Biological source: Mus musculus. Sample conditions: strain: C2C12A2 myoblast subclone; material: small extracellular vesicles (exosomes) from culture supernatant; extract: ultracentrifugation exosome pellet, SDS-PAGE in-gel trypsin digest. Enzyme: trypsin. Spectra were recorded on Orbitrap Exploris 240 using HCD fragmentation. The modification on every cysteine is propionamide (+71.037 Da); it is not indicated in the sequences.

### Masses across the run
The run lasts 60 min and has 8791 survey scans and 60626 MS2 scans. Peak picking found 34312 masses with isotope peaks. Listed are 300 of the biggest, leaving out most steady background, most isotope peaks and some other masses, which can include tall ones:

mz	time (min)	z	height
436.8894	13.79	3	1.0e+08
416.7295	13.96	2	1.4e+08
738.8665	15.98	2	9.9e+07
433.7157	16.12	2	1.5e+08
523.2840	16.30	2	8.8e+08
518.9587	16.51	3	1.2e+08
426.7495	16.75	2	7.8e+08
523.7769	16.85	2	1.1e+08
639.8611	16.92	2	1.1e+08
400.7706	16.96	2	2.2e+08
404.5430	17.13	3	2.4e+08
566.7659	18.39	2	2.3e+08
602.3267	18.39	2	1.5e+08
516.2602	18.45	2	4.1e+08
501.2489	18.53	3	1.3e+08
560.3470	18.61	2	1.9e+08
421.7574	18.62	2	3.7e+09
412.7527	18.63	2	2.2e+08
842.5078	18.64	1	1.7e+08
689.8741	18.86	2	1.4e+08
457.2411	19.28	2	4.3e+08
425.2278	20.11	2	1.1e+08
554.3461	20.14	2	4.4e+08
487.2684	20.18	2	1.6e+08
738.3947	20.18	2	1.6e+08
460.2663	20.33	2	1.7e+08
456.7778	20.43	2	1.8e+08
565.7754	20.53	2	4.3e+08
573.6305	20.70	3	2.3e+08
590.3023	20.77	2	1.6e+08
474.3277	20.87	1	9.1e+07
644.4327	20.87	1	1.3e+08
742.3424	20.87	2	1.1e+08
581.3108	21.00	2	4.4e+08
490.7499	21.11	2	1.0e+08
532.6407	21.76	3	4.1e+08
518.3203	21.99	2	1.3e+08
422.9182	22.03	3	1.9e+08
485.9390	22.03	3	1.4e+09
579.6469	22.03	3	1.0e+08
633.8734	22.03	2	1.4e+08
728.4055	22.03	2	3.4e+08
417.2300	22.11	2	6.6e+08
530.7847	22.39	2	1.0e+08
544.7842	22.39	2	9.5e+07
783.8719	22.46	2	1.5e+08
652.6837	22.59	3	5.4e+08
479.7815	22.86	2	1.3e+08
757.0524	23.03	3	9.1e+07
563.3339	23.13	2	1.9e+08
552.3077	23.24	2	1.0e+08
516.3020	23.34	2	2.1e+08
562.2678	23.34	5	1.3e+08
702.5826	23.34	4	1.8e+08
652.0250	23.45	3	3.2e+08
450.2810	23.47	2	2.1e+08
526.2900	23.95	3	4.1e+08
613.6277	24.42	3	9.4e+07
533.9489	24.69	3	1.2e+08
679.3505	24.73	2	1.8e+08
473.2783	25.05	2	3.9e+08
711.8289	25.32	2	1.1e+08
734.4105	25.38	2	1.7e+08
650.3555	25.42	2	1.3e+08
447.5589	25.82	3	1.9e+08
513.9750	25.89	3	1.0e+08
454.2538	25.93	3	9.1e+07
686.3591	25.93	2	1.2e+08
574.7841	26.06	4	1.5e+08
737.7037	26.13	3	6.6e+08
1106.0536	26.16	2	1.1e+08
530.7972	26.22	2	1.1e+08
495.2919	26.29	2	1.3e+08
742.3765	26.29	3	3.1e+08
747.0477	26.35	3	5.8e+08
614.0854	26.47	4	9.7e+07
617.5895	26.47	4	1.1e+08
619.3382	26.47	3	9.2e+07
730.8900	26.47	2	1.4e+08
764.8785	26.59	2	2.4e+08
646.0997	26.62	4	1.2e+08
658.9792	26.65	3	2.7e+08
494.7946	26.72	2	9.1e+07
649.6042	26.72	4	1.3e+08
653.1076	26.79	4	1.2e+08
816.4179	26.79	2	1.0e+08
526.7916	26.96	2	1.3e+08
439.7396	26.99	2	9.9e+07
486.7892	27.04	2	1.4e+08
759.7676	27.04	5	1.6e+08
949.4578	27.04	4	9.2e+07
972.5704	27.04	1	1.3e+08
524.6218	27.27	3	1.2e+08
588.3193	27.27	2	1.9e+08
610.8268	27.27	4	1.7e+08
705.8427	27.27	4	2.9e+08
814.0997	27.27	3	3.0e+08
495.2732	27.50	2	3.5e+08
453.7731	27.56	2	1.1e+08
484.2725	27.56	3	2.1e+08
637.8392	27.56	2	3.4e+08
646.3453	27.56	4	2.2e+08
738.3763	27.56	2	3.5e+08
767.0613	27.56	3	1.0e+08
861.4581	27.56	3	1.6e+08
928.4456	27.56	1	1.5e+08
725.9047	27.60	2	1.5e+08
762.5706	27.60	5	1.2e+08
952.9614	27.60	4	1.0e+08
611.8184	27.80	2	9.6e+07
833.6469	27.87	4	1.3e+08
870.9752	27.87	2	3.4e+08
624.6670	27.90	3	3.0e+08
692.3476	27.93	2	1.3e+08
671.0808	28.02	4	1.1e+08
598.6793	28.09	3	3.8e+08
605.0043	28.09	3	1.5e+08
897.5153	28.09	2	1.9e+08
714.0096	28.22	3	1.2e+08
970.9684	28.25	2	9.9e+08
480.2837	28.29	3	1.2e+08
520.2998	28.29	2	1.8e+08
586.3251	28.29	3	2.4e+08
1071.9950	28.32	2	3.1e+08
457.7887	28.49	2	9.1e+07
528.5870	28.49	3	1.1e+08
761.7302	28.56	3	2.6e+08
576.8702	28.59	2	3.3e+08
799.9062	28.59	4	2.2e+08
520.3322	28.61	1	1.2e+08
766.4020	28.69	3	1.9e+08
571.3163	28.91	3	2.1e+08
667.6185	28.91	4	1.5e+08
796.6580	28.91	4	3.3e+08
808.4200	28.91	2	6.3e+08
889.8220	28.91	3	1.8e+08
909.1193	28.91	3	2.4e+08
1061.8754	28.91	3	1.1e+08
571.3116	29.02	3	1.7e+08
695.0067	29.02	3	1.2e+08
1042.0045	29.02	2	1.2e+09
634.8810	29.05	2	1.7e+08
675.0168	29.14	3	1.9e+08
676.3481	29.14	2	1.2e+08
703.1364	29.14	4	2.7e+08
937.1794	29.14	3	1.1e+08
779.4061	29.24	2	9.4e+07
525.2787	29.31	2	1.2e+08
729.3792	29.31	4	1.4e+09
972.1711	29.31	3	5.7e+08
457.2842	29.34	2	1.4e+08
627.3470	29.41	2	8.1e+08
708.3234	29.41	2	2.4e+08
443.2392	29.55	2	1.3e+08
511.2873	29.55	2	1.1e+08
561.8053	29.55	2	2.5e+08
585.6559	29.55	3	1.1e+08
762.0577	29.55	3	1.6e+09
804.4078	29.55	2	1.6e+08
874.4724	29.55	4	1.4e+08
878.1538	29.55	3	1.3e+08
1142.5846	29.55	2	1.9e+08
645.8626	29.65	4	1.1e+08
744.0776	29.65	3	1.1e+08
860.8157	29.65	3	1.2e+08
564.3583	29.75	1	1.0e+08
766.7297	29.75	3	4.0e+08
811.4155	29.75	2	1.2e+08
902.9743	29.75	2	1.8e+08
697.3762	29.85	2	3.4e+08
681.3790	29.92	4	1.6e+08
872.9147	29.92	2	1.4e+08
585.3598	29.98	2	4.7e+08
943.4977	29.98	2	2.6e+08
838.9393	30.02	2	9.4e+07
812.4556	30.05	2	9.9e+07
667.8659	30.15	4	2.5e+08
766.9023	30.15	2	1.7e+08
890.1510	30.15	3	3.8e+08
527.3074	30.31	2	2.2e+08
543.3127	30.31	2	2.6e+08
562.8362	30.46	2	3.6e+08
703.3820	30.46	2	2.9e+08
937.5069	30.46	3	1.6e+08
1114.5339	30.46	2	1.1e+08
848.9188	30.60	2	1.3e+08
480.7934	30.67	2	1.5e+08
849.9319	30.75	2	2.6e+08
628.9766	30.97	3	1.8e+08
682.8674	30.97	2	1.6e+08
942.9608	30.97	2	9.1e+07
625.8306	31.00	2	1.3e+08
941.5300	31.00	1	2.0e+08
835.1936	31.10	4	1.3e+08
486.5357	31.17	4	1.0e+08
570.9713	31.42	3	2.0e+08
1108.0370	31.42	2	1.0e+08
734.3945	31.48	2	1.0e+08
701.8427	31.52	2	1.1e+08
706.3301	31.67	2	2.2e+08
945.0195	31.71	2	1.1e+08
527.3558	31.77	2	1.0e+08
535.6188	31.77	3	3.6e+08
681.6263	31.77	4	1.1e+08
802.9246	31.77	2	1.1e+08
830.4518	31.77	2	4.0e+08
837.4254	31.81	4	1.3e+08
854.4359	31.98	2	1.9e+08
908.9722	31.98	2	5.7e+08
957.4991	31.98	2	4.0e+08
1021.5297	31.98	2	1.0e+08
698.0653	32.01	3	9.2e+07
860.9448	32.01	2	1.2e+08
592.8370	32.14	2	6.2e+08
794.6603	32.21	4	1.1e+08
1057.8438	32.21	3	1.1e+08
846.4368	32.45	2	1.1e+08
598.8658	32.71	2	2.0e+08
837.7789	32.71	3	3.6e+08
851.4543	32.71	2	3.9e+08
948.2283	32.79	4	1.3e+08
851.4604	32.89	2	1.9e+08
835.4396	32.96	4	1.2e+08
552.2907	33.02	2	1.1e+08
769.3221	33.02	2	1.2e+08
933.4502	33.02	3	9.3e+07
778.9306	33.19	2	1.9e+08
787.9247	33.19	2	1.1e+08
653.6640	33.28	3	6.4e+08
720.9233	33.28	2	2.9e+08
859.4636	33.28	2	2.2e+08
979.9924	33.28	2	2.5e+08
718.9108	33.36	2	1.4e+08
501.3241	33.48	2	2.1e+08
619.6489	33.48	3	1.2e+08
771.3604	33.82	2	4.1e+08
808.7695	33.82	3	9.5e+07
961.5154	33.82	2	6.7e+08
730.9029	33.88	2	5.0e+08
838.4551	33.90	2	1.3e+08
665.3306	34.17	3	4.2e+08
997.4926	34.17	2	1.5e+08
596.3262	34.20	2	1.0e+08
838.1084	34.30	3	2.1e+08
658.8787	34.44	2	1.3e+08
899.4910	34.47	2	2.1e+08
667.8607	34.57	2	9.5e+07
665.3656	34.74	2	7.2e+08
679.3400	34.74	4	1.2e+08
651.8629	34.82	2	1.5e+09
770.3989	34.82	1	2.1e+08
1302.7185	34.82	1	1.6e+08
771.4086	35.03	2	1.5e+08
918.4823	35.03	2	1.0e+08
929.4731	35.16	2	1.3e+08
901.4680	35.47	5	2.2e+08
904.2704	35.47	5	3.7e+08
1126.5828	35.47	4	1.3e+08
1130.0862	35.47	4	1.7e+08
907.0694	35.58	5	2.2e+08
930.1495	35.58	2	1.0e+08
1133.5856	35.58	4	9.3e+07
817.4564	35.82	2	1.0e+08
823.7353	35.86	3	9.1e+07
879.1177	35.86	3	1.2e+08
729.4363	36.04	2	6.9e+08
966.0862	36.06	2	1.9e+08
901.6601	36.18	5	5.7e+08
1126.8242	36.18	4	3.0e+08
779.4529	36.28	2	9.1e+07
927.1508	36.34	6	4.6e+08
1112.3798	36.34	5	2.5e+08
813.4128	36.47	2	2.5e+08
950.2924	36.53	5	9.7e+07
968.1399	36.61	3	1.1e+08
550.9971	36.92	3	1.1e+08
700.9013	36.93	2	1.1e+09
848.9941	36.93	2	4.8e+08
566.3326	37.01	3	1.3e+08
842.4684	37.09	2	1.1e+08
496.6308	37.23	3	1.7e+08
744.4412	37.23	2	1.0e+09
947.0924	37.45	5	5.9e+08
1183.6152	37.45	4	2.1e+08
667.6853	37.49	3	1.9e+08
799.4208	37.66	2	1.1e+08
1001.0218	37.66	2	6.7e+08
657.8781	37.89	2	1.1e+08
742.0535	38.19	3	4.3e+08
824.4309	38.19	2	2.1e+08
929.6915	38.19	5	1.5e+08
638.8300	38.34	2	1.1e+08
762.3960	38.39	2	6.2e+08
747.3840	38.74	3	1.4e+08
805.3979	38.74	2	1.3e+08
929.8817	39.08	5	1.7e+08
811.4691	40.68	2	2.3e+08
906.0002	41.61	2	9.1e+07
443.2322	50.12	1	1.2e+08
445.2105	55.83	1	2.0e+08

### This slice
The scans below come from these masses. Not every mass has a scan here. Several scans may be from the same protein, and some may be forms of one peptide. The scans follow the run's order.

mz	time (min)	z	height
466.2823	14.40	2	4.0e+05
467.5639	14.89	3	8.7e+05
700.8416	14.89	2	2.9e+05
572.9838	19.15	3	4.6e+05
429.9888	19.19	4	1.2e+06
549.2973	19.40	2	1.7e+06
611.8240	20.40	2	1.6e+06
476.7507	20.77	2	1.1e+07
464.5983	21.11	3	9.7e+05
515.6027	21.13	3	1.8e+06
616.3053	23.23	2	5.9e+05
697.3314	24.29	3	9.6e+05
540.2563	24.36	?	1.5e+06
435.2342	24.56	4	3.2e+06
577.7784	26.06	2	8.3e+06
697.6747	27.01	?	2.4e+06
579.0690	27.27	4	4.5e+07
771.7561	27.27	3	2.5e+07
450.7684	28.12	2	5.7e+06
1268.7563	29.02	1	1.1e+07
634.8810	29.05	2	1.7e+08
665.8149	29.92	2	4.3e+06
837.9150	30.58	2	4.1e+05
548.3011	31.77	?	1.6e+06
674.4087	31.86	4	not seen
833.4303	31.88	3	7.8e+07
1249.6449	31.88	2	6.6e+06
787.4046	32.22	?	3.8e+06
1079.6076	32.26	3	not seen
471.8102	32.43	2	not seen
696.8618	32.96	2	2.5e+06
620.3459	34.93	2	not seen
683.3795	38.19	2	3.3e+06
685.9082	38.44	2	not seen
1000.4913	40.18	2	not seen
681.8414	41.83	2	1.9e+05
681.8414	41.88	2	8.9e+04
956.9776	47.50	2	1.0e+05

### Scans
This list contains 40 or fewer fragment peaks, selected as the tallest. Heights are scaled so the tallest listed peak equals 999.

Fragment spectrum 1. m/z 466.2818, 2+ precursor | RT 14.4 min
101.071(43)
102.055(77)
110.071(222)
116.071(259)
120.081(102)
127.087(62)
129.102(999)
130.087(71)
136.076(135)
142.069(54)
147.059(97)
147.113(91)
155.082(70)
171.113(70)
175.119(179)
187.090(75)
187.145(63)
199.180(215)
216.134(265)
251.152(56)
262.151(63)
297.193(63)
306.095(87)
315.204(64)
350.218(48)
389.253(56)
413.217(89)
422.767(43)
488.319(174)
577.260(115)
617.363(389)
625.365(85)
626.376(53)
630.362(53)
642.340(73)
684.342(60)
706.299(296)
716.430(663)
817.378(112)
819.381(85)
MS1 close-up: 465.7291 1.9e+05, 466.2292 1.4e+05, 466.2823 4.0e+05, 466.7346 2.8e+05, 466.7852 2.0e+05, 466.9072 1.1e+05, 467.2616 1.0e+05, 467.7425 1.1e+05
Best match: SKVEVTLR
Confidence: confident, 99%
Source protein: H-2 class I histocompatibility antigen, D-K alpha chain (H2-D1, P14426)
Matched peaks:
- 716.430: y6
- 617.363: y5
- 216.134: b2
- 175.119: y1
- 488.319: y4
- 102.055: imm(E)
- 315.204: b3
- 297.193: b3-H2O
- 389.253: y3
- 422.767: y7(2+)

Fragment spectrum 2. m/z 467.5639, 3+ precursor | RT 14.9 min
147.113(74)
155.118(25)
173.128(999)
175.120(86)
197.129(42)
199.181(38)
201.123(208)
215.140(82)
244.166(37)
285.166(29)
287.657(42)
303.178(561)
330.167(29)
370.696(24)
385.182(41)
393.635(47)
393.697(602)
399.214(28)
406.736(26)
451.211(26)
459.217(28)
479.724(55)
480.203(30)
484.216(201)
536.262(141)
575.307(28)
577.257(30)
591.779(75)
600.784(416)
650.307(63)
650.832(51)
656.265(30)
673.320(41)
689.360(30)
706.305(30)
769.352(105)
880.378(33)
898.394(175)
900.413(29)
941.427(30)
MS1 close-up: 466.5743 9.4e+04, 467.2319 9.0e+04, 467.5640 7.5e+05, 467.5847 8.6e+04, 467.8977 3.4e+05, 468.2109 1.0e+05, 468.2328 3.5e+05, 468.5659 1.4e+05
Best match: TVELGDPDRDQR
Confidence: confident, 99%
Source protein: Death domain-containing membrane protein NRADD (Nradd, Q8CJ26)
Matched peaks:
- 173.128: a2
- 393.697: y6(2+)
- 303.178: y2
- 600.784: y10(2+)
- 201.123: b2
- 484.216: internal DPDR
- 536.262: y9(2+)
- 769.352: y6-NH3
- 175.120: y1
- 591.779: y10-H2O(2+)
- 479.724: y8(2+)
- 287.657: y4(2+)
- 385.182: y6-NH3(2+)
- 285.166: y2-H2O
- 330.167: b3
- 451.211: y7(2+)

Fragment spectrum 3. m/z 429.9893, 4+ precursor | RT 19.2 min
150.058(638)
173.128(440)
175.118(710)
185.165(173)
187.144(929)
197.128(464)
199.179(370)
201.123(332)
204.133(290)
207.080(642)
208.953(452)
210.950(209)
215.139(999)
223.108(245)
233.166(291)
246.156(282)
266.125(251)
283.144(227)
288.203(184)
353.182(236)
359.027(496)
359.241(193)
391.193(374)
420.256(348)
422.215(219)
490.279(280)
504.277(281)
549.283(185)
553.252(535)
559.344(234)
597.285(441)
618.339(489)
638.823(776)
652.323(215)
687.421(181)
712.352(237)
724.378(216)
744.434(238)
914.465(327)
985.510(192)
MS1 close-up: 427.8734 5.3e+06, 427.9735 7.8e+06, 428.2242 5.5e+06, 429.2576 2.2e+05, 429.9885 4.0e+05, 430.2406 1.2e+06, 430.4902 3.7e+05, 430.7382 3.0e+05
Best match: LTLLPGHAHSSVLSER
Confidence: probable, 90%
Source protein: Uracil phosphoribosyltransferase homolog (Uprt, B1AVZ0)
Matched peaks:
- 215.139: b2
- 187.144: a2
- 638.823: y12(2+)
- 175.118: y1
- 197.128: b2-H2O
- 391.193: y3
- 914.465: y8
- 504.277: y4
- 266.125: internal GHA
- 985.510: y9

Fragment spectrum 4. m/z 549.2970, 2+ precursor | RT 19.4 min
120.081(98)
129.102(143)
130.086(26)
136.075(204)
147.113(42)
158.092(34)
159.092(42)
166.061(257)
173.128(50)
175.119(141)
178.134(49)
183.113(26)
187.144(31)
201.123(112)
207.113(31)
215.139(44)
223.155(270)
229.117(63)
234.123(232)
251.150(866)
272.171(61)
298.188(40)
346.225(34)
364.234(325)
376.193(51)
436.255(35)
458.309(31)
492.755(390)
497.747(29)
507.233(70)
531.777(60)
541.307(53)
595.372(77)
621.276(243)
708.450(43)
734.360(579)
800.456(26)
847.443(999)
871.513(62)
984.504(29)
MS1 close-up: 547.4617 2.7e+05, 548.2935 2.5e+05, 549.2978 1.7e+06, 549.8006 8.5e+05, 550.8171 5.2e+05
Best match: LHLLNMGGSR
Confidence: confident, 99%
Matched peaks:
- 847.443: y8
- 251.150: b2
- 734.360: y7
- 492.755: y9(2+)
- 364.234: b3
- 223.155: a2
- 621.276: y6
- 175.119: y1
- 507.233: y5
- 376.193: y4
- 346.225: b3-H2O
- 158.092: y1-NH3
- 984.504: y9

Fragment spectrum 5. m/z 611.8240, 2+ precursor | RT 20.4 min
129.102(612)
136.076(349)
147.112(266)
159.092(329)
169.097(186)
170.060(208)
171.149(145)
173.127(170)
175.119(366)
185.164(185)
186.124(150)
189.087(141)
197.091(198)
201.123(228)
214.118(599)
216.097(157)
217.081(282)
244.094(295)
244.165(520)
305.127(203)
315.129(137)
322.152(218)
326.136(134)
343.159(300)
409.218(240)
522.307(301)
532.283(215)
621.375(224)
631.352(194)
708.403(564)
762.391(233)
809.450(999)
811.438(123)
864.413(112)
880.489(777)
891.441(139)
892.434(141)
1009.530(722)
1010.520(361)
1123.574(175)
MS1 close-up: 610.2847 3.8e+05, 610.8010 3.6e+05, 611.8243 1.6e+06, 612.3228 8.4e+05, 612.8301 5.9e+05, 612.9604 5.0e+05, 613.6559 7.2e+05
Best match: VNEATSVLYAR
Confidence: confident, 99%
Source protein: Zinc finger ZZ-type and EF-hand domain-containing protein 1 (Zzef1, Q5SSH7)
Matched peaks:
- 809.450: y7
- 880.489: y8
- 1009.530: y9
- 214.118: b2
- 708.403: y6
- 175.119: y1
- 136.076: imm(Y)
- 522.307: y4
- 343.159: b3
- 244.094: internal NE
- 409.218: y3
- 621.375: y5
- 197.091: b2-NH3
- 1123.574: y10
- 216.097: internal NE-CO
- 186.124: a2
- 189.087: internal TS
- 315.129: internal NEA
- 326.136: b3-NH3

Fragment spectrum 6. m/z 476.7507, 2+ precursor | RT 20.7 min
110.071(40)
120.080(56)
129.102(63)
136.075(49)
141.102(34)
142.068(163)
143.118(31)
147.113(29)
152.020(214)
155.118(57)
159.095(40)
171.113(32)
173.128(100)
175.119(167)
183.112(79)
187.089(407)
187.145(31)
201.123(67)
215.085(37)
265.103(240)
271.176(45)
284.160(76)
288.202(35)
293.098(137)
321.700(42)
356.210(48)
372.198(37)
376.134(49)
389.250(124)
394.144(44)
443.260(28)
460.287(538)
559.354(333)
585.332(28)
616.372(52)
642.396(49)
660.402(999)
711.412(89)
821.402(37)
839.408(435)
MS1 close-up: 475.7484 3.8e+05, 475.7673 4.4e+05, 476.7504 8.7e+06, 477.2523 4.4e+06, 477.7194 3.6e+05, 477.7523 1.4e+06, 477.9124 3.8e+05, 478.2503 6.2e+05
Best match: none found

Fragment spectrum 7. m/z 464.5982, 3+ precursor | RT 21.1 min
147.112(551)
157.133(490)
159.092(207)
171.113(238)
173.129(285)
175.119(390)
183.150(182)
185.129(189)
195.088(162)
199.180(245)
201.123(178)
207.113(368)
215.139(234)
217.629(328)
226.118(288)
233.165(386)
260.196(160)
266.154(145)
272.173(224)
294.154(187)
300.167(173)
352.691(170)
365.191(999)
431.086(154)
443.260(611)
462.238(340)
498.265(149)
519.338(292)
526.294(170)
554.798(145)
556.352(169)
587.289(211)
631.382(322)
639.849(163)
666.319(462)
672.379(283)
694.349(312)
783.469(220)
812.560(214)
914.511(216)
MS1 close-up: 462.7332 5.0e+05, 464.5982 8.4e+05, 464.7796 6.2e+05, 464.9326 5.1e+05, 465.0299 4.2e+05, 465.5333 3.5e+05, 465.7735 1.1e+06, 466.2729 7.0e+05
Best match: LAVGHMVQLPAGAK
Confidence: confident, 99%
Source protein: Lanosterol 14-alpha demethylase (Cyp51a1, Q8K0C4)
Matched peaks:
- 365.191: internal AVGH
- 443.260: y5
- 147.112: y1
- 157.133: a2
- 226.118: internal PAG
- 783.469: y8
- 914.511: y9
- 185.129: b2
- 294.154: internal VGH
- 201.123: y2-NH3
- 526.294: y10(2+)
- 556.352: y6
- 639.849: y13(2+)
- 554.798: y11(2+)

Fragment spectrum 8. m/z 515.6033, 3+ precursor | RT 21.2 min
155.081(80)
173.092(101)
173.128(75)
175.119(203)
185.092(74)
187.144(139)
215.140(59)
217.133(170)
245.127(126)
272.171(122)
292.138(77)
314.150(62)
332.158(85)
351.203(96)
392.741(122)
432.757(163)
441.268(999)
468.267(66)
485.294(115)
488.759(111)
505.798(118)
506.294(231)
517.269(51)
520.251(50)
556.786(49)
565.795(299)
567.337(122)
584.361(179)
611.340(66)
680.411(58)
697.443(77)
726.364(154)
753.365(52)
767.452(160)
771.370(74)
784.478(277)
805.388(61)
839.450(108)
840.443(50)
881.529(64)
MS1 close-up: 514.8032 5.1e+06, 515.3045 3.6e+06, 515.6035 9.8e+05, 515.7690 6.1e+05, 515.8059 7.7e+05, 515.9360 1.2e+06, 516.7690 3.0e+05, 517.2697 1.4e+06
Best match: not identified

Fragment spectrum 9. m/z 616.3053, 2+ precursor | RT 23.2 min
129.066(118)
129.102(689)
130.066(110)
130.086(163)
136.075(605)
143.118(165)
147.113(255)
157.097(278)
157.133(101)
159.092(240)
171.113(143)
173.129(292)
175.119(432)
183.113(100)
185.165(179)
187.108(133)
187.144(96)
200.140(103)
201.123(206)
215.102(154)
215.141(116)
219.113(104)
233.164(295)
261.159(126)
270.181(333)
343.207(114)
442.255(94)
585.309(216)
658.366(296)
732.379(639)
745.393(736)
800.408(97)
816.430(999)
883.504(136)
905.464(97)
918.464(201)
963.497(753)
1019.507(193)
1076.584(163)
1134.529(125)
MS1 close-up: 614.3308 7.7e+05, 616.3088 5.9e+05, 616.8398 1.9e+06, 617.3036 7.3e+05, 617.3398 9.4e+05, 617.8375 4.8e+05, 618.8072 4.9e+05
Best match: unidentified
Part of the spectrum fits: GVLFASGQNLAR (2+, m/z 616.84): b2 157.097, y1 175.119, b3 270.181, y6 658.366, y7 745.393, y8 816.430, y9 963.497, y10 1076.584

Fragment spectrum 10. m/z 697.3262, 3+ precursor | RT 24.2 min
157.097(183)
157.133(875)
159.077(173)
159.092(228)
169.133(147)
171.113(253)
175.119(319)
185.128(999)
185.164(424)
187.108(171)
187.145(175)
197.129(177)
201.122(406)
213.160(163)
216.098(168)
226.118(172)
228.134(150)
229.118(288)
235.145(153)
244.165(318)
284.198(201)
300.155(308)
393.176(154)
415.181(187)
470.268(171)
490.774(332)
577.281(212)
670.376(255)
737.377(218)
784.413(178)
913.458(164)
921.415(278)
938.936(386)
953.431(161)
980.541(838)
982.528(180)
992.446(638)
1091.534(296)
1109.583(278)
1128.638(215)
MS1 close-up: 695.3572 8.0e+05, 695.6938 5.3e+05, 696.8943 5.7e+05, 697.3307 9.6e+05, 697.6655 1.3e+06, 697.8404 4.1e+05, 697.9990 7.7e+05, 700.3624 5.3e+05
Best match: LADDVDLEQVANETHGHVGA
Confidence: probable, 90%
Source protein: Transitional endoplasmic reticulum ATPase (Vcp, Q01853)
Matched peaks:
- 185.128: b2
- 157.133: a2
- 992.446: y10
- 300.155: b3
- 921.415: y9
- 577.281: y6
- 415.181: b4
- 953.431: y18(2+)
- 228.134: y3-H2O

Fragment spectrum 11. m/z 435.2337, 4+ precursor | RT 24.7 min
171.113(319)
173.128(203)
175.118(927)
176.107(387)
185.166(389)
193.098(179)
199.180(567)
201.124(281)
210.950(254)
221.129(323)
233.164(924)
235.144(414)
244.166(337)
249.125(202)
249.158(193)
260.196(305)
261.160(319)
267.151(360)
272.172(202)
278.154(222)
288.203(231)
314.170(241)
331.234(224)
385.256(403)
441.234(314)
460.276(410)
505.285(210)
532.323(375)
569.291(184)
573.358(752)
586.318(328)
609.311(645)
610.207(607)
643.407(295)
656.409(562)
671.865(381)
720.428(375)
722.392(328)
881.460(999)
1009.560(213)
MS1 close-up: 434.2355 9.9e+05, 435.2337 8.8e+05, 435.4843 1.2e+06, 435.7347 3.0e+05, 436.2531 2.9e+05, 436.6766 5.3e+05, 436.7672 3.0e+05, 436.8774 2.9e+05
Best match: FFTGYIKPHDFPIR
Confidence: confident, 99%
Source protein: Beta-1,3-galactosyltransferase 5 (B3galt5, Q9JI67)
Matched peaks:
- 881.460: y7
- 175.118: y1
- 385.256: y3
- 671.865: y11(2+)
- 532.323: y4
- 267.151: a2
- 722.392: y12(2+)
- 441.234: y7(2+)
- 288.203: y2
- 1009.560: y8
- 505.285: y8(2+)

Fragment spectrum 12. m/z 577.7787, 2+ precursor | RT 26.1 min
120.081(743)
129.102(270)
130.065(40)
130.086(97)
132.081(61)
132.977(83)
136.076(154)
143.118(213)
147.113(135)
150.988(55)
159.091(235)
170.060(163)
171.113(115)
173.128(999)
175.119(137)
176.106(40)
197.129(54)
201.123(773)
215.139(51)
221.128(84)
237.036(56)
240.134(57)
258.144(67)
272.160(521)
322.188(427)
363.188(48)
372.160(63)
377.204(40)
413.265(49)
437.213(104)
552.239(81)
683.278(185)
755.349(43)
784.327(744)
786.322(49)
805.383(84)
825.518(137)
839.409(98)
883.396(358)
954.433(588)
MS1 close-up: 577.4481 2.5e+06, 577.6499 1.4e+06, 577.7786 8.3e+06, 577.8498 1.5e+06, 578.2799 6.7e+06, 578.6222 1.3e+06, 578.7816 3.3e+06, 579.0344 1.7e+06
Best match: SLAVTMDDFR
Confidence: confident, 99%
Source protein: Transitional endoplasmic reticulum ATPase (Vcp, Q01853)
Matched peaks:
- 173.128: a2
- 201.123: b2
- 784.327: y6
- 120.081: imm(F)
- 954.433: y8
- 272.160: b3
- 322.188: y2
- 883.396: y7
- 143.118: internal AV-CO
- 683.278: y5
- 175.119: y1
- 171.113: internal AV
- 437.213: y3
- 552.239: y4

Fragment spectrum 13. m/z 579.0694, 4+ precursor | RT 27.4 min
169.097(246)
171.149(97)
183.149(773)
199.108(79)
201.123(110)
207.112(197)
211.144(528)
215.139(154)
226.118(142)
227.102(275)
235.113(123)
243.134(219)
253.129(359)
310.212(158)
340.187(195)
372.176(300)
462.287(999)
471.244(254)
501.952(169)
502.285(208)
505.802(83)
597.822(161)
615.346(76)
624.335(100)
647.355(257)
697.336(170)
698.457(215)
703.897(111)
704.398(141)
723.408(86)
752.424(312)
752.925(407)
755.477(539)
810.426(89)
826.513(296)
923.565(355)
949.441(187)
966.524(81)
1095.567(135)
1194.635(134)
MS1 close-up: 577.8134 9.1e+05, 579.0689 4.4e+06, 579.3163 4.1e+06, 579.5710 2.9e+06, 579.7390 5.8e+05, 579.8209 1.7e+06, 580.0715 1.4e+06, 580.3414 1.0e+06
Best match: IEEVPELPLVVEDKVEGYKK
Confidence: confident, 99%
Source protein: Large ribosomal subunit protein uL4 (Rpl4, Q9D8E6)
Matched peaks:
- 752.925: y13(2+) M+1
- 752.424: y13(2+)
- 372.176: b3
- 647.355: y11(2+)
- 471.244: b4
- 243.134: b2
- 502.285: y13(3+) M+1
- 340.187: internal PEL
- 697.336: b6
- 501.952: y13(3+)
- 597.822: y10(2+)
- 310.212: internal PLV
- 215.139: a2
- 704.398: y12(2+) M+1
- 1095.567: y9
- 1194.635: y10
- 703.897: y12(2+)
- 624.335: y5
- 810.426: b7
- 723.408: y6
- 966.524: y8
Probably mixed in: FSPAGPILSIR (2+, m/z 579.34): y6 698.457, y7 755.477, y8 826.513, y9 923.565

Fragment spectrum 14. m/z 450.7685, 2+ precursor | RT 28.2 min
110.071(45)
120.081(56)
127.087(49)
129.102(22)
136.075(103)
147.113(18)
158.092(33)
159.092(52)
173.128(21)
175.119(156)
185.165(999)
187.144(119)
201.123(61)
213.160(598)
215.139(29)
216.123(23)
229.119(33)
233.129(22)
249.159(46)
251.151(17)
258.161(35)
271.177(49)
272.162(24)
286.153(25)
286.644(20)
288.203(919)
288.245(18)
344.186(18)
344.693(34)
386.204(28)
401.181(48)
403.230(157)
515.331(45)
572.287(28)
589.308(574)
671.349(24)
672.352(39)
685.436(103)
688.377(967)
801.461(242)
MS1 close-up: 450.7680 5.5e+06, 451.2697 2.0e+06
Best match: VLVWDLR
Confidence: confident, 99%
Source protein: Mitotic checkpoint protein BUB3 (Bub3, Q9WVA3)
Matched peaks:
- 185.165: a2
- 688.377: y5
- 288.203: y2
- 213.160: b2
- 589.308: y4
- 801.461: y6
- 403.230: y3
- 175.119: y1
- 201.123: internal DL-CO
- 159.092: imm(W)
- 271.177: y2-NH3
- 401.181: internal VWD
- 344.693: y5(2+)
- 158.092: y1-NH3
- 229.119: internal DL
- 386.204: y3-NH3
- 572.287: y4-NH3
- 286.153: y4-H2O(2+)
- 671.349: y5-NH3
- 286.644: y4-NH3(2+)

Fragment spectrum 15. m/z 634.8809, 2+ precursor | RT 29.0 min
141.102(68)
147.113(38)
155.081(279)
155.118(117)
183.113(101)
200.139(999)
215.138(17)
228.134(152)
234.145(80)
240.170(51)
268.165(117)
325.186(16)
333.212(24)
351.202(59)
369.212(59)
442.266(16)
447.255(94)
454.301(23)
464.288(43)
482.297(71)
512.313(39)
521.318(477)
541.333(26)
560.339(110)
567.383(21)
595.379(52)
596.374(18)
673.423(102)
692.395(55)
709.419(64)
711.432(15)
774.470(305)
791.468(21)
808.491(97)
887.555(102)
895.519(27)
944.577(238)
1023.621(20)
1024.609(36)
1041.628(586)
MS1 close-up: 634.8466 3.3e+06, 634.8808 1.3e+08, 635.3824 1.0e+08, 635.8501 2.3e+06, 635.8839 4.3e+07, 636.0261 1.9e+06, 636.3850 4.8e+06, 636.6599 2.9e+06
Best match: NIPGITLLNVSK
Confidence: confident, 99%
Source protein: Large ribosomal subunit protein uL4 (Rpl4, Q9D8E6)
Matched peaks:
- 200.139: a2
- 1041.628: y10
- 521.318: y10(2+)
- 774.470: y7
- 155.081: internal PG
- 944.577: y9
- 228.134: b2
- 268.165: internal IPG
- 560.339: y5
- 887.555: y8
- 673.423: y6
- 447.255: y4
- 234.145: y2
- 482.297: internal PGITL
- 709.419: b7
- 369.212: internal PGIT
- 692.395: b7-NH3
- 595.379: internal PGITLL
- 512.313: y10-H2O(2+)
- 147.113: y1
- 1024.609: y10-NH3
- 333.212: y3
- 1023.621: y10-H2O
- 215.138: internal IT
- 325.186: b3
- 442.266: internal TLLN

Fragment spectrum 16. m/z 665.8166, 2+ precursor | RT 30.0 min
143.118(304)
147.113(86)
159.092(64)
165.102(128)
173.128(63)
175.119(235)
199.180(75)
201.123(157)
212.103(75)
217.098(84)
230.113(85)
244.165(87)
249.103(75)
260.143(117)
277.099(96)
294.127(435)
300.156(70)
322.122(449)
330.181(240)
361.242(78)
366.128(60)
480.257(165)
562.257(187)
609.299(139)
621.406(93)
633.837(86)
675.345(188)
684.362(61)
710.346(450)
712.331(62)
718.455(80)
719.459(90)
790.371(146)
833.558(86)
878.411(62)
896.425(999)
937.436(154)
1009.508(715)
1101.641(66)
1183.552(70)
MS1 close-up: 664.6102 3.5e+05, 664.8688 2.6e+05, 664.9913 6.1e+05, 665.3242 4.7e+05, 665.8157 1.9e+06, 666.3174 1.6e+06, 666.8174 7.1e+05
Best match: FCIWTESAFR
Confidence: confident, 99%
Source protein: Large ribosomal subunit protein uL4 (Rpl4, Q9D8E6)
Matched peaks:
- 896.425: y7
- 1009.508: y8
- 710.346: y6
- 322.122: b2
- 294.127: a2
- 175.119: y1
- 480.257: y4
- 609.299: y5
- 1183.552: y9
- 159.092: imm(W)
- 878.411: y7-H2O

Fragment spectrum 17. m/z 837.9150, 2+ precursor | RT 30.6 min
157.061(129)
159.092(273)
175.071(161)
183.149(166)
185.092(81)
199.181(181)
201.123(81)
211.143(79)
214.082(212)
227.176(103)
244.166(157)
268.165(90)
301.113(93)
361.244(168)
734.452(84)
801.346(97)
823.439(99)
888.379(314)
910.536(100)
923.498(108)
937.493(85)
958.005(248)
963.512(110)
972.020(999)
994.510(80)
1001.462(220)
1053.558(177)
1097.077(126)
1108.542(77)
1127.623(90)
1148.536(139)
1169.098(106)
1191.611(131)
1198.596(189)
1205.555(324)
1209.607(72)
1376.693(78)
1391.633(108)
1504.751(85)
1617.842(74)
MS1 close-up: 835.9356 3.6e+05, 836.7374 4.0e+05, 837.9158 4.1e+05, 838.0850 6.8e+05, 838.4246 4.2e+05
Best match: LGIWGFLSTGDEHSR
Confidence: probable, 90%
Matched peaks:
- 1205.555: y11
- 888.379: y8
- 159.092: imm(W)
- 1001.462: y9
- 1148.536: y10
- 1391.633: y12
- 801.346: y7

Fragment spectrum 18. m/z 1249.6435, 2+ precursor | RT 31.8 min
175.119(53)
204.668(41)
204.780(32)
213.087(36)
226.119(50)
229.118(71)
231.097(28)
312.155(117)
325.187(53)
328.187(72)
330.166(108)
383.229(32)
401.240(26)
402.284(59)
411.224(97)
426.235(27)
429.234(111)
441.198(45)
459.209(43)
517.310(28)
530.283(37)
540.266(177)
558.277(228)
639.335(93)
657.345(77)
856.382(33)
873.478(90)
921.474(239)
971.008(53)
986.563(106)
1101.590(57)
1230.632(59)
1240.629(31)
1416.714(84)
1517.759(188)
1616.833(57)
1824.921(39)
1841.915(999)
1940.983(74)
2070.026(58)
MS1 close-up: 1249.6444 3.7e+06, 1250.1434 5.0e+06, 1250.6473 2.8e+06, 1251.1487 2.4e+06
Best match: ETVVEVPQVTWEDIGGLEDVKR
Confidence: confident, 99%
Source protein: Transitional endoplasmic reticulum ATPase (Vcp, Q01853)
Matched peaks:
- 921.474: y16(2+)
- 558.277: b5
- 1517.759: y13
- 540.266: b5-H2O
- 312.155: b3-H2O
- 429.234: b4
- 330.166: b3
- 986.563: y9
- 411.224: b4-H2O
- 639.335: b6-H2O
- 873.478: y8
- 1416.714: y12
- 657.345: b6
- 328.187: internal VVE
- 229.118: internal VE
- 402.284: y3
- 1230.632: y11
- 1616.833: y14
- 1101.590: y10
- 971.008: y17(2+)
- 325.187: internal VPQ
- 175.119: y1
- 226.119: internal PQ
- 1824.921: y16-NH3
- 530.283: a5
- 213.087: b2-H2O
- 1240.629: parent-H2O(2+)
- 231.097: b2
- 517.310: y4
- 426.235: internal PQVT
- 401.240: a4

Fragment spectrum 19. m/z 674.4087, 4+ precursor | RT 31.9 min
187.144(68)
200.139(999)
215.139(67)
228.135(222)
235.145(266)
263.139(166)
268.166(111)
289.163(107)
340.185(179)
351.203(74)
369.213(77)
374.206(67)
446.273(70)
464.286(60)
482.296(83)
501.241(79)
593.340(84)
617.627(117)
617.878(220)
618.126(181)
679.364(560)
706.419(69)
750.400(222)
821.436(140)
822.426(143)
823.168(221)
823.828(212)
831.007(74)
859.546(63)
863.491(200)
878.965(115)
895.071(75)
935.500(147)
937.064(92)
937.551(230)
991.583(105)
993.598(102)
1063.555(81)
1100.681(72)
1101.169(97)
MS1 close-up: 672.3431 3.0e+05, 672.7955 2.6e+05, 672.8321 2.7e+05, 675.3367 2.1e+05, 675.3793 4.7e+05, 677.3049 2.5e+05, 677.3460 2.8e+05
Best match: NIPGITLLNVSKLNILKLAPGGHVGR
Confidence: probable, 90%
Source protein: Large ribosomal subunit protein uL4 (Rpl4, Q9D8E6)
Matched peaks:
- 200.139: a2
- 679.364: y7
- 228.135: b2
- 750.400: y8
- 823.168: y24(3+)
- 617.878: y24(4+) M+1
- 863.491: y9
- 618.126: y24(4+) M+2
- 340.185: y7(2+)
- 617.627: y24(4+)
- 268.166: internal IPG
- 991.583: y10
- 993.598: y19(2+)
- 937.064: y18(2+)
- 482.296: y14(3+)
- 369.213: internal PGIT
- 1100.681: y21(2+)
- 187.144: internal IT-CO
- 215.139: internal IT
Probably mixed in: LGLQNDLFSLAR (2+, m/z 673.88): y4 446.273, y5 593.340, y8 935.500, y9 1063.555

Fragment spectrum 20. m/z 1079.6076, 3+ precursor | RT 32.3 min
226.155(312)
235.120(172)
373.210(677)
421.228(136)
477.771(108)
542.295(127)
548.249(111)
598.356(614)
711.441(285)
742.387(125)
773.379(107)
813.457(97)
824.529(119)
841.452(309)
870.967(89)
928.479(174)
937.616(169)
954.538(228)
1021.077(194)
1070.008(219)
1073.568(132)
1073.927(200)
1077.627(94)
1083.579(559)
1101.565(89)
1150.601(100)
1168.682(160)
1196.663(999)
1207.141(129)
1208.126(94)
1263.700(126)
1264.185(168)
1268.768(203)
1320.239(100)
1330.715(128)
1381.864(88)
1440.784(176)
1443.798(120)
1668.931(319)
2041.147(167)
Best match: RVAEGTQVLELPFKGDDITMVLILPKPEK
Confidence: possible, 50%
Other candidates: RVAEGTQVIELPFKGDDITMVLILPKPEK [possible, 50%]
I/L variants: identical fragment masses.
Matched peaks, assuming the first:
- 1196.663: b11
- 373.210: y3
- 598.356: y5
- 1083.579: b10
- 1668.931: y15
- 226.155: internal PK
- 841.452: b8
- 711.441: y6
- 954.538: b9
- 1268.768: y11
- 1073.927: parent-NH3(3+)
- 1021.077: y18(2+)
- 1440.784: b13
- 928.479: b17(2+)
- 937.616: y8
- 2041.147: y18
- 421.228: b8(2+)
- 1207.141: b22(2+)
- 542.295: b10(2+)
- 1263.700: b23(2+)
- 742.387: b7
- 824.529: y7
- 477.771: b9(2+)
- 1150.601: b21(2+)
- 1320.239: b24(2+)
- 813.457: b15(2+)
- 1077.627: y19(2+)
- 870.967: b16(2+)
- 1381.864: y12

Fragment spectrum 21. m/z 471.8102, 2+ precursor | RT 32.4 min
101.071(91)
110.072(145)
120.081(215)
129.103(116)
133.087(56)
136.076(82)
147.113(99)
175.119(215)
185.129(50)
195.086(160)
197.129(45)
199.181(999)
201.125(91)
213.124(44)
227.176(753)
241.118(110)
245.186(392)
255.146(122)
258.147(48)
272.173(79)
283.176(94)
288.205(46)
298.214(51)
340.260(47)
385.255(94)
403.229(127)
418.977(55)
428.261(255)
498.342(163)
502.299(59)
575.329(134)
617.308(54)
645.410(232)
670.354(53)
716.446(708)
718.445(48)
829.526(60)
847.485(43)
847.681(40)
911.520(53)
Best match: LLAFLLPR
Confidence: confident, 99%
Source protein: Maestro heat-like repeat-containing protein family member 1 (Mroh1, E0CZ22)
Matched peaks:
- 199.181: a2
- 227.176: b2
- 716.446: y6
- 645.410: y5
- 120.081: imm(F)
- 175.119: y1
- 498.342: y4
- 255.146: y2-NH3
- 385.255: y3
- 272.173: y2
- 829.526: y7
- 298.214: b3
- 185.129: internal LA

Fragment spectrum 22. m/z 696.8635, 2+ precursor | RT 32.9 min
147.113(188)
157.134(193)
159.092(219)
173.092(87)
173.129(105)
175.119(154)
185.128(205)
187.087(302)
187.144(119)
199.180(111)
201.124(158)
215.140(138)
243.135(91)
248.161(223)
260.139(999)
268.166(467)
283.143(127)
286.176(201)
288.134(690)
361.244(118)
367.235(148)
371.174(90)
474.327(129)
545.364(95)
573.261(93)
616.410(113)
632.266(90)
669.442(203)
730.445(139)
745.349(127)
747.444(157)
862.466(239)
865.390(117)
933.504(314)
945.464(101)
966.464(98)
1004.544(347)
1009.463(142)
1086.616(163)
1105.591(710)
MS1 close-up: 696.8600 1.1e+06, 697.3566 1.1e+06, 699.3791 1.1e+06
Best match: TWTAADMAALITK
Confidence: confident, 99%
Source protein: H-2 class I histocompatibility antigen, D-K alpha chain (H2-D1, P14426) (or a close relative)
Matched peaks:
- 260.139: a2
- 1105.591: y11
- 288.134: b2
- 1004.544: y10
- 933.504: y9
- 862.466: y8
- 248.161: y2
- 159.092: imm(W)
- 185.128: internal AL
- 157.134: internal AL-CO
- 147.113: y1
- 747.444: y7
- 215.140: internal IT
- 474.327: y4
- 187.144: internal IT-CO
- 361.244: y3
- 545.364: y5
- 371.174: b3-H2O
- 173.092: internal TA

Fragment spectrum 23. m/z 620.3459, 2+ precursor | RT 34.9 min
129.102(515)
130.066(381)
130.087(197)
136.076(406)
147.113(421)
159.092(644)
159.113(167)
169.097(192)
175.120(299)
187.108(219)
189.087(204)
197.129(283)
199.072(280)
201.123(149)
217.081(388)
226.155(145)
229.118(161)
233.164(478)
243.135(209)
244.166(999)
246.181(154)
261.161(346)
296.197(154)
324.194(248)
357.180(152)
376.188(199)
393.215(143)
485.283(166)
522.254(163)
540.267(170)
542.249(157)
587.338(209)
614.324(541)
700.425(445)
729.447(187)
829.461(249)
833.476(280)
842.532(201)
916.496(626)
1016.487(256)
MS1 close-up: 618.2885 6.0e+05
Best match: (-17.03)-QLVSELETLPK
Confidence: confident, 99%
Source protein: Coiled-coil domain-containing protein 22 (Ccdc22, Q9JIG7)
Matched peaks:
- 244.166: y2
- 916.496: y8
- 129.102: y1-H2O
- 700.425: y6
- 147.113: y1
- 197.129: a2
- 829.461: y7
- 324.194: b3
- 587.338: y5
- 130.087: y1-NH3
- 540.267: b5
- 522.254: b5-H2O
- 296.197: a3
- 226.155: y2-H2O
- 393.215: b4-H2O

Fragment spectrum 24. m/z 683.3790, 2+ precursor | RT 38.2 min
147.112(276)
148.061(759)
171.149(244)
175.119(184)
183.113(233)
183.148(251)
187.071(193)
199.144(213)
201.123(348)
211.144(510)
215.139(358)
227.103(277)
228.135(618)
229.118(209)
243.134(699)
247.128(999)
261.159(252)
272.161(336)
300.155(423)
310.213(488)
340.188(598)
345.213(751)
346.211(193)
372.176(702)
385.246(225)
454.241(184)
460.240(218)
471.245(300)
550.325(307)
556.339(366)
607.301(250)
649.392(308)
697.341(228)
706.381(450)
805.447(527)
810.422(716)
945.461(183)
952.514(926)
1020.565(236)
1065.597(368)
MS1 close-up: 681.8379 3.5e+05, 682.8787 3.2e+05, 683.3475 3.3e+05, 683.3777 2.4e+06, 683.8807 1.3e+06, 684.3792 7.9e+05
Relative to scan 13, this peptide measures about 947.51 Da lighter. Shared peaks include that scan's b2, b3, b4, b6 and b7. Shifted by that mass: scan 13's y9 to 148.061 (y1 here), y10 to 247.128 (y2 here).
Best match: IEEVPELPLVVE
Confidence: confident, 99%
Source protein: Large ribosomal subunit protein uL4 (Rpl4, Q9D8E6)
Matched peaks:
- 247.128: y2
- 148.061: y1
- 810.422: b7
- 372.176: b3
- 243.134: b2
- 340.188: internal PEL
- 310.213: internal PLV
- 556.339: y5
- 215.139: a2
- 649.392: internal PELPLV
- 550.325: internal PELPL
- 471.245: b4
- 1020.565: b9
- 697.341: b6
- 229.118: y2-H2O

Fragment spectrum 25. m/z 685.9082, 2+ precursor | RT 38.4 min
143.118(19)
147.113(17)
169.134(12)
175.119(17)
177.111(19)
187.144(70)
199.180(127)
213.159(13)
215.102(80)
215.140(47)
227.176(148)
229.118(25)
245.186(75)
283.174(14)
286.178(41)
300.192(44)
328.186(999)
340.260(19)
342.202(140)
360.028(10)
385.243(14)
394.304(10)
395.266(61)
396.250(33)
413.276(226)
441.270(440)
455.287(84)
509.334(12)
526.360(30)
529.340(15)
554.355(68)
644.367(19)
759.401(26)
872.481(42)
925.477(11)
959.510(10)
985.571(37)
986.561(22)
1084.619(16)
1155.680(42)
Best match: TIAVLLDDILQR picked at isotope +1
Confidence: probable, 90%
Matched peaks:
- 187.144: a2
- 215.140: b2
- 872.481: y7
- 1155.680: y10
- 286.178: b3
- 985.571: y8
- 759.401: y6
- 644.367: y5
- 175.119: y1
- 1084.619: y9
- 529.340: y4
- 385.243: b4

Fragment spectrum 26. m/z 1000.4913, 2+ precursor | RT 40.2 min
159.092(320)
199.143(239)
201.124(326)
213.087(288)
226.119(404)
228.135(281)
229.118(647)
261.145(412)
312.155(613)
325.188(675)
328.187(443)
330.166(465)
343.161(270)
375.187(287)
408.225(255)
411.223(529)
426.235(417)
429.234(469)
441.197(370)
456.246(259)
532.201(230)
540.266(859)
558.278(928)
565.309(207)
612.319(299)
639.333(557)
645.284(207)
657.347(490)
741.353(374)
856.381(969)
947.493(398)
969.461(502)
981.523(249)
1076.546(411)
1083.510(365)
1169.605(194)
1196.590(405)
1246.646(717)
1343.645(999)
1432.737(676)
Against scan 18, the neutral mass is about 498.30 Da lighter. Shared peaks include that scan's b3, b4, b5 and b6.
Best match: ETVVEVPQVTWEDIGGLE
Confidence: probable, 90%
Source protein: Transitional endoplasmic reticulum ATPase (Vcp, Q01853)
Matched peaks:
- 1343.645: y12
- 558.278: b5
- 540.266: b5-H2O
- 325.188: internal VPQ
- 229.118: internal VE
- 312.155: b3-H2O
- 639.333: b6-H2O
- 411.223: b4-H2O
- 657.347: b6
- 429.234: b4
- 330.166: b3
- 328.187: internal VVE
- 426.235: internal PQVT
- 261.145: y2
- 226.119: internal PQ
- 741.353: internal PQVTWE
- 201.124: internal TV
- 159.092: imm(W)
- 213.087: b2-H2O
- 375.187: y4
- 228.135: internal QV
- 343.161: internal DIGG
- 981.523: b9
- 199.143: internal VV
- 532.201: internal TWED

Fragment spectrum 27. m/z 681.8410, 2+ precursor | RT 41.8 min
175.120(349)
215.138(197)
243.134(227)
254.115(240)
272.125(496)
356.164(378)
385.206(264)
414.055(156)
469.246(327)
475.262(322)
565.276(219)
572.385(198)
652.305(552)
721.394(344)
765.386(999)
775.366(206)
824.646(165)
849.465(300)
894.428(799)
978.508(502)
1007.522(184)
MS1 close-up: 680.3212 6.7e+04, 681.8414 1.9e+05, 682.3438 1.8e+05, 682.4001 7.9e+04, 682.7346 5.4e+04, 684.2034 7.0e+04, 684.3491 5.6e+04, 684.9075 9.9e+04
Best match: (-17.03)-QMLLELSENFR
Confidence: confident, 99%
Source protein: CMP-N-acetylneuraminate-beta-galactosamide-alpha-2,3-sialyltransferase 1 (St3gal1, P54751)
Matched peaks:
- 765.386: y6
- 894.428: y7
- 652.305: y5
- 356.164: b3
- 175.120: y1
- 469.246: b4
- 243.134: internal LE
- 565.276: y4
- 215.138: internal LE-CO
- 1007.522: y8

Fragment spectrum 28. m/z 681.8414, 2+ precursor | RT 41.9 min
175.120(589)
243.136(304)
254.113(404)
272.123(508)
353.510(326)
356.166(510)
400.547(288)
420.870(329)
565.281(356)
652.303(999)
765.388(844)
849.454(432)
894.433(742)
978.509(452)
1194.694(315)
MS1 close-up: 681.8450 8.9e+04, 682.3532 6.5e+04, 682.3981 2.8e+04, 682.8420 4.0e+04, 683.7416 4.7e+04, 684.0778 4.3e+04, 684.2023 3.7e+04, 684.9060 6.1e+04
The same precursor as scan 27 and at about the same time. The peaks in common include that scan's b3, y1, y4, y5, y6 and y7.
Best match: (-17.03)-QMLLELSENFR
Confidence: confident, 99%
Source protein: CMP-N-acetylneuraminate-beta-galactosamide-alpha-2,3-sialyltransferase 1 (St3gal1, P54751)
Matched peaks:
- 652.303: y5
- 765.388: y6
- 894.433: y7
- 175.120: y1
- 356.166: b3
- 565.281: y4
- 243.136: internal LE

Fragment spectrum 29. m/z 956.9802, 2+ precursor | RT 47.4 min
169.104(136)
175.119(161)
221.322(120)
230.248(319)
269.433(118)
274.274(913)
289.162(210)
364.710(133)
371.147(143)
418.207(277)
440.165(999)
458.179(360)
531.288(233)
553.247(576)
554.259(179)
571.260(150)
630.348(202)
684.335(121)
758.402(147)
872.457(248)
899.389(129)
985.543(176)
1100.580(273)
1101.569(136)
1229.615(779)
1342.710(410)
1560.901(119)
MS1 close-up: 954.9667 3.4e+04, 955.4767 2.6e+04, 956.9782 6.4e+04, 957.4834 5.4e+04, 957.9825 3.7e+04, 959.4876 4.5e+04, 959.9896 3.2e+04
Best match: unidentified

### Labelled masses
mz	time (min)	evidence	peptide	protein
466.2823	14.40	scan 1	SKVEVTLR	H2-D1
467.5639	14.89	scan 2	TVELGDPDRDQR	Nradd
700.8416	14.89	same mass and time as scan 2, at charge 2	TVELGDPDRDQR	Nradd
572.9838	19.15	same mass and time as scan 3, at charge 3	LTLLPGHAHSSVLSER	Uprt
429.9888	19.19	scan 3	LTLLPGHAHSSVLSER	Uprt
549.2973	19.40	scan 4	LHLLNMGGSR	-
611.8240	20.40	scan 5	VNEATSVLYAR	Zzef1
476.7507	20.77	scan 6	not assigned	-
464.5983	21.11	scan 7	LAVGHMVQLPAGAK	Cyp51a1
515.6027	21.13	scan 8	not assigned	-
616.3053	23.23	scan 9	not assigned	-
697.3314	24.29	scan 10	LADDVDLEQVANETHGHVGA	Vcp
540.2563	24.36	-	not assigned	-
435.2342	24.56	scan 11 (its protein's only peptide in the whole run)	FFTGYIKPHDFPIR	B3galt5 (rests on one peptide)
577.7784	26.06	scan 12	SLAVTMDDFR	Vcp
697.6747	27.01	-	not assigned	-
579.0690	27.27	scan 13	IEEVPELPLVVEDKVEGYKK	Rpl4
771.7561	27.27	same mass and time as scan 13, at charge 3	IEEVPELPLVVEDKVEGYKK	Rpl4
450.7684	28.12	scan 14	VLVWDLR	Bub3
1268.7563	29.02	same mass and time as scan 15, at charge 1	NIPGITLLNVSK	Rpl4
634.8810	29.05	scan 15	NIPGITLLNVSK	Rpl4
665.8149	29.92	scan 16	FCIWTESAFR	Rpl4
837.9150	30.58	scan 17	LGIWGFLSTGDEHSR	-
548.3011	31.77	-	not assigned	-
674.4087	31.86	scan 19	NIPGITLLNVSKLNILKLAPGGHVGR	Rpl4
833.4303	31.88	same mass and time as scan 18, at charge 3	ETVVEVPQVTWEDIGGLEDVKR	Vcp
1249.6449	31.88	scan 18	ETVVEVPQVTWEDIGGLEDVKR	Vcp
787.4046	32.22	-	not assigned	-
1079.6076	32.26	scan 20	RVAEGTQVLELPFKGDDITMVLILPKPEK (I or L uncertain)	-
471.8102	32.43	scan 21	LLAFLLPR	Mroh1
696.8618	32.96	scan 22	TWTAADMAALITK	H2-D1 (or a close relative)
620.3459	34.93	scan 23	(-17.03)-QLVSELETLPK	Ccdc22
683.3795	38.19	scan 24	IEEVPELPLVVE	Rpl4
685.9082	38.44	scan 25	TIAVLLDDILQR picked at isotope +1	-
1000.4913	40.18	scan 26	ETVVEVPQVTWEDIGGLE	Vcp
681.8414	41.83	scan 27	(-17.03)-QMLLELSENFR	St3gal1
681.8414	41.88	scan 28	(-17.03)-QMLLELSENFR	St3gal1
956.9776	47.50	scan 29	not assigned	-

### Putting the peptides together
- Scans 1 and 22: 2 peptides of H-2 class I histocompatibility antigen, D-K alpha chain (H2-D1, P14426). These scans cover residues 156-168 and 219-226 of its 362 residues. 1 of the peptides could also come from a close relative.
- Scans 10, 12, 18 and 26: 4 peptides of Transitional endoplasmic reticulum ATPase (Vcp, Q01853). These scans cover residues 390-409, 444-453 and 466-487 of its 806 residues.
- Scans 13, 15, 16, 19 and 24: 5 peptides of Large ribosomal subunit protein uL4 (Rpl4, Q9D8E6). These scans cover residues 144-163 and 223-258 of its 419 residues.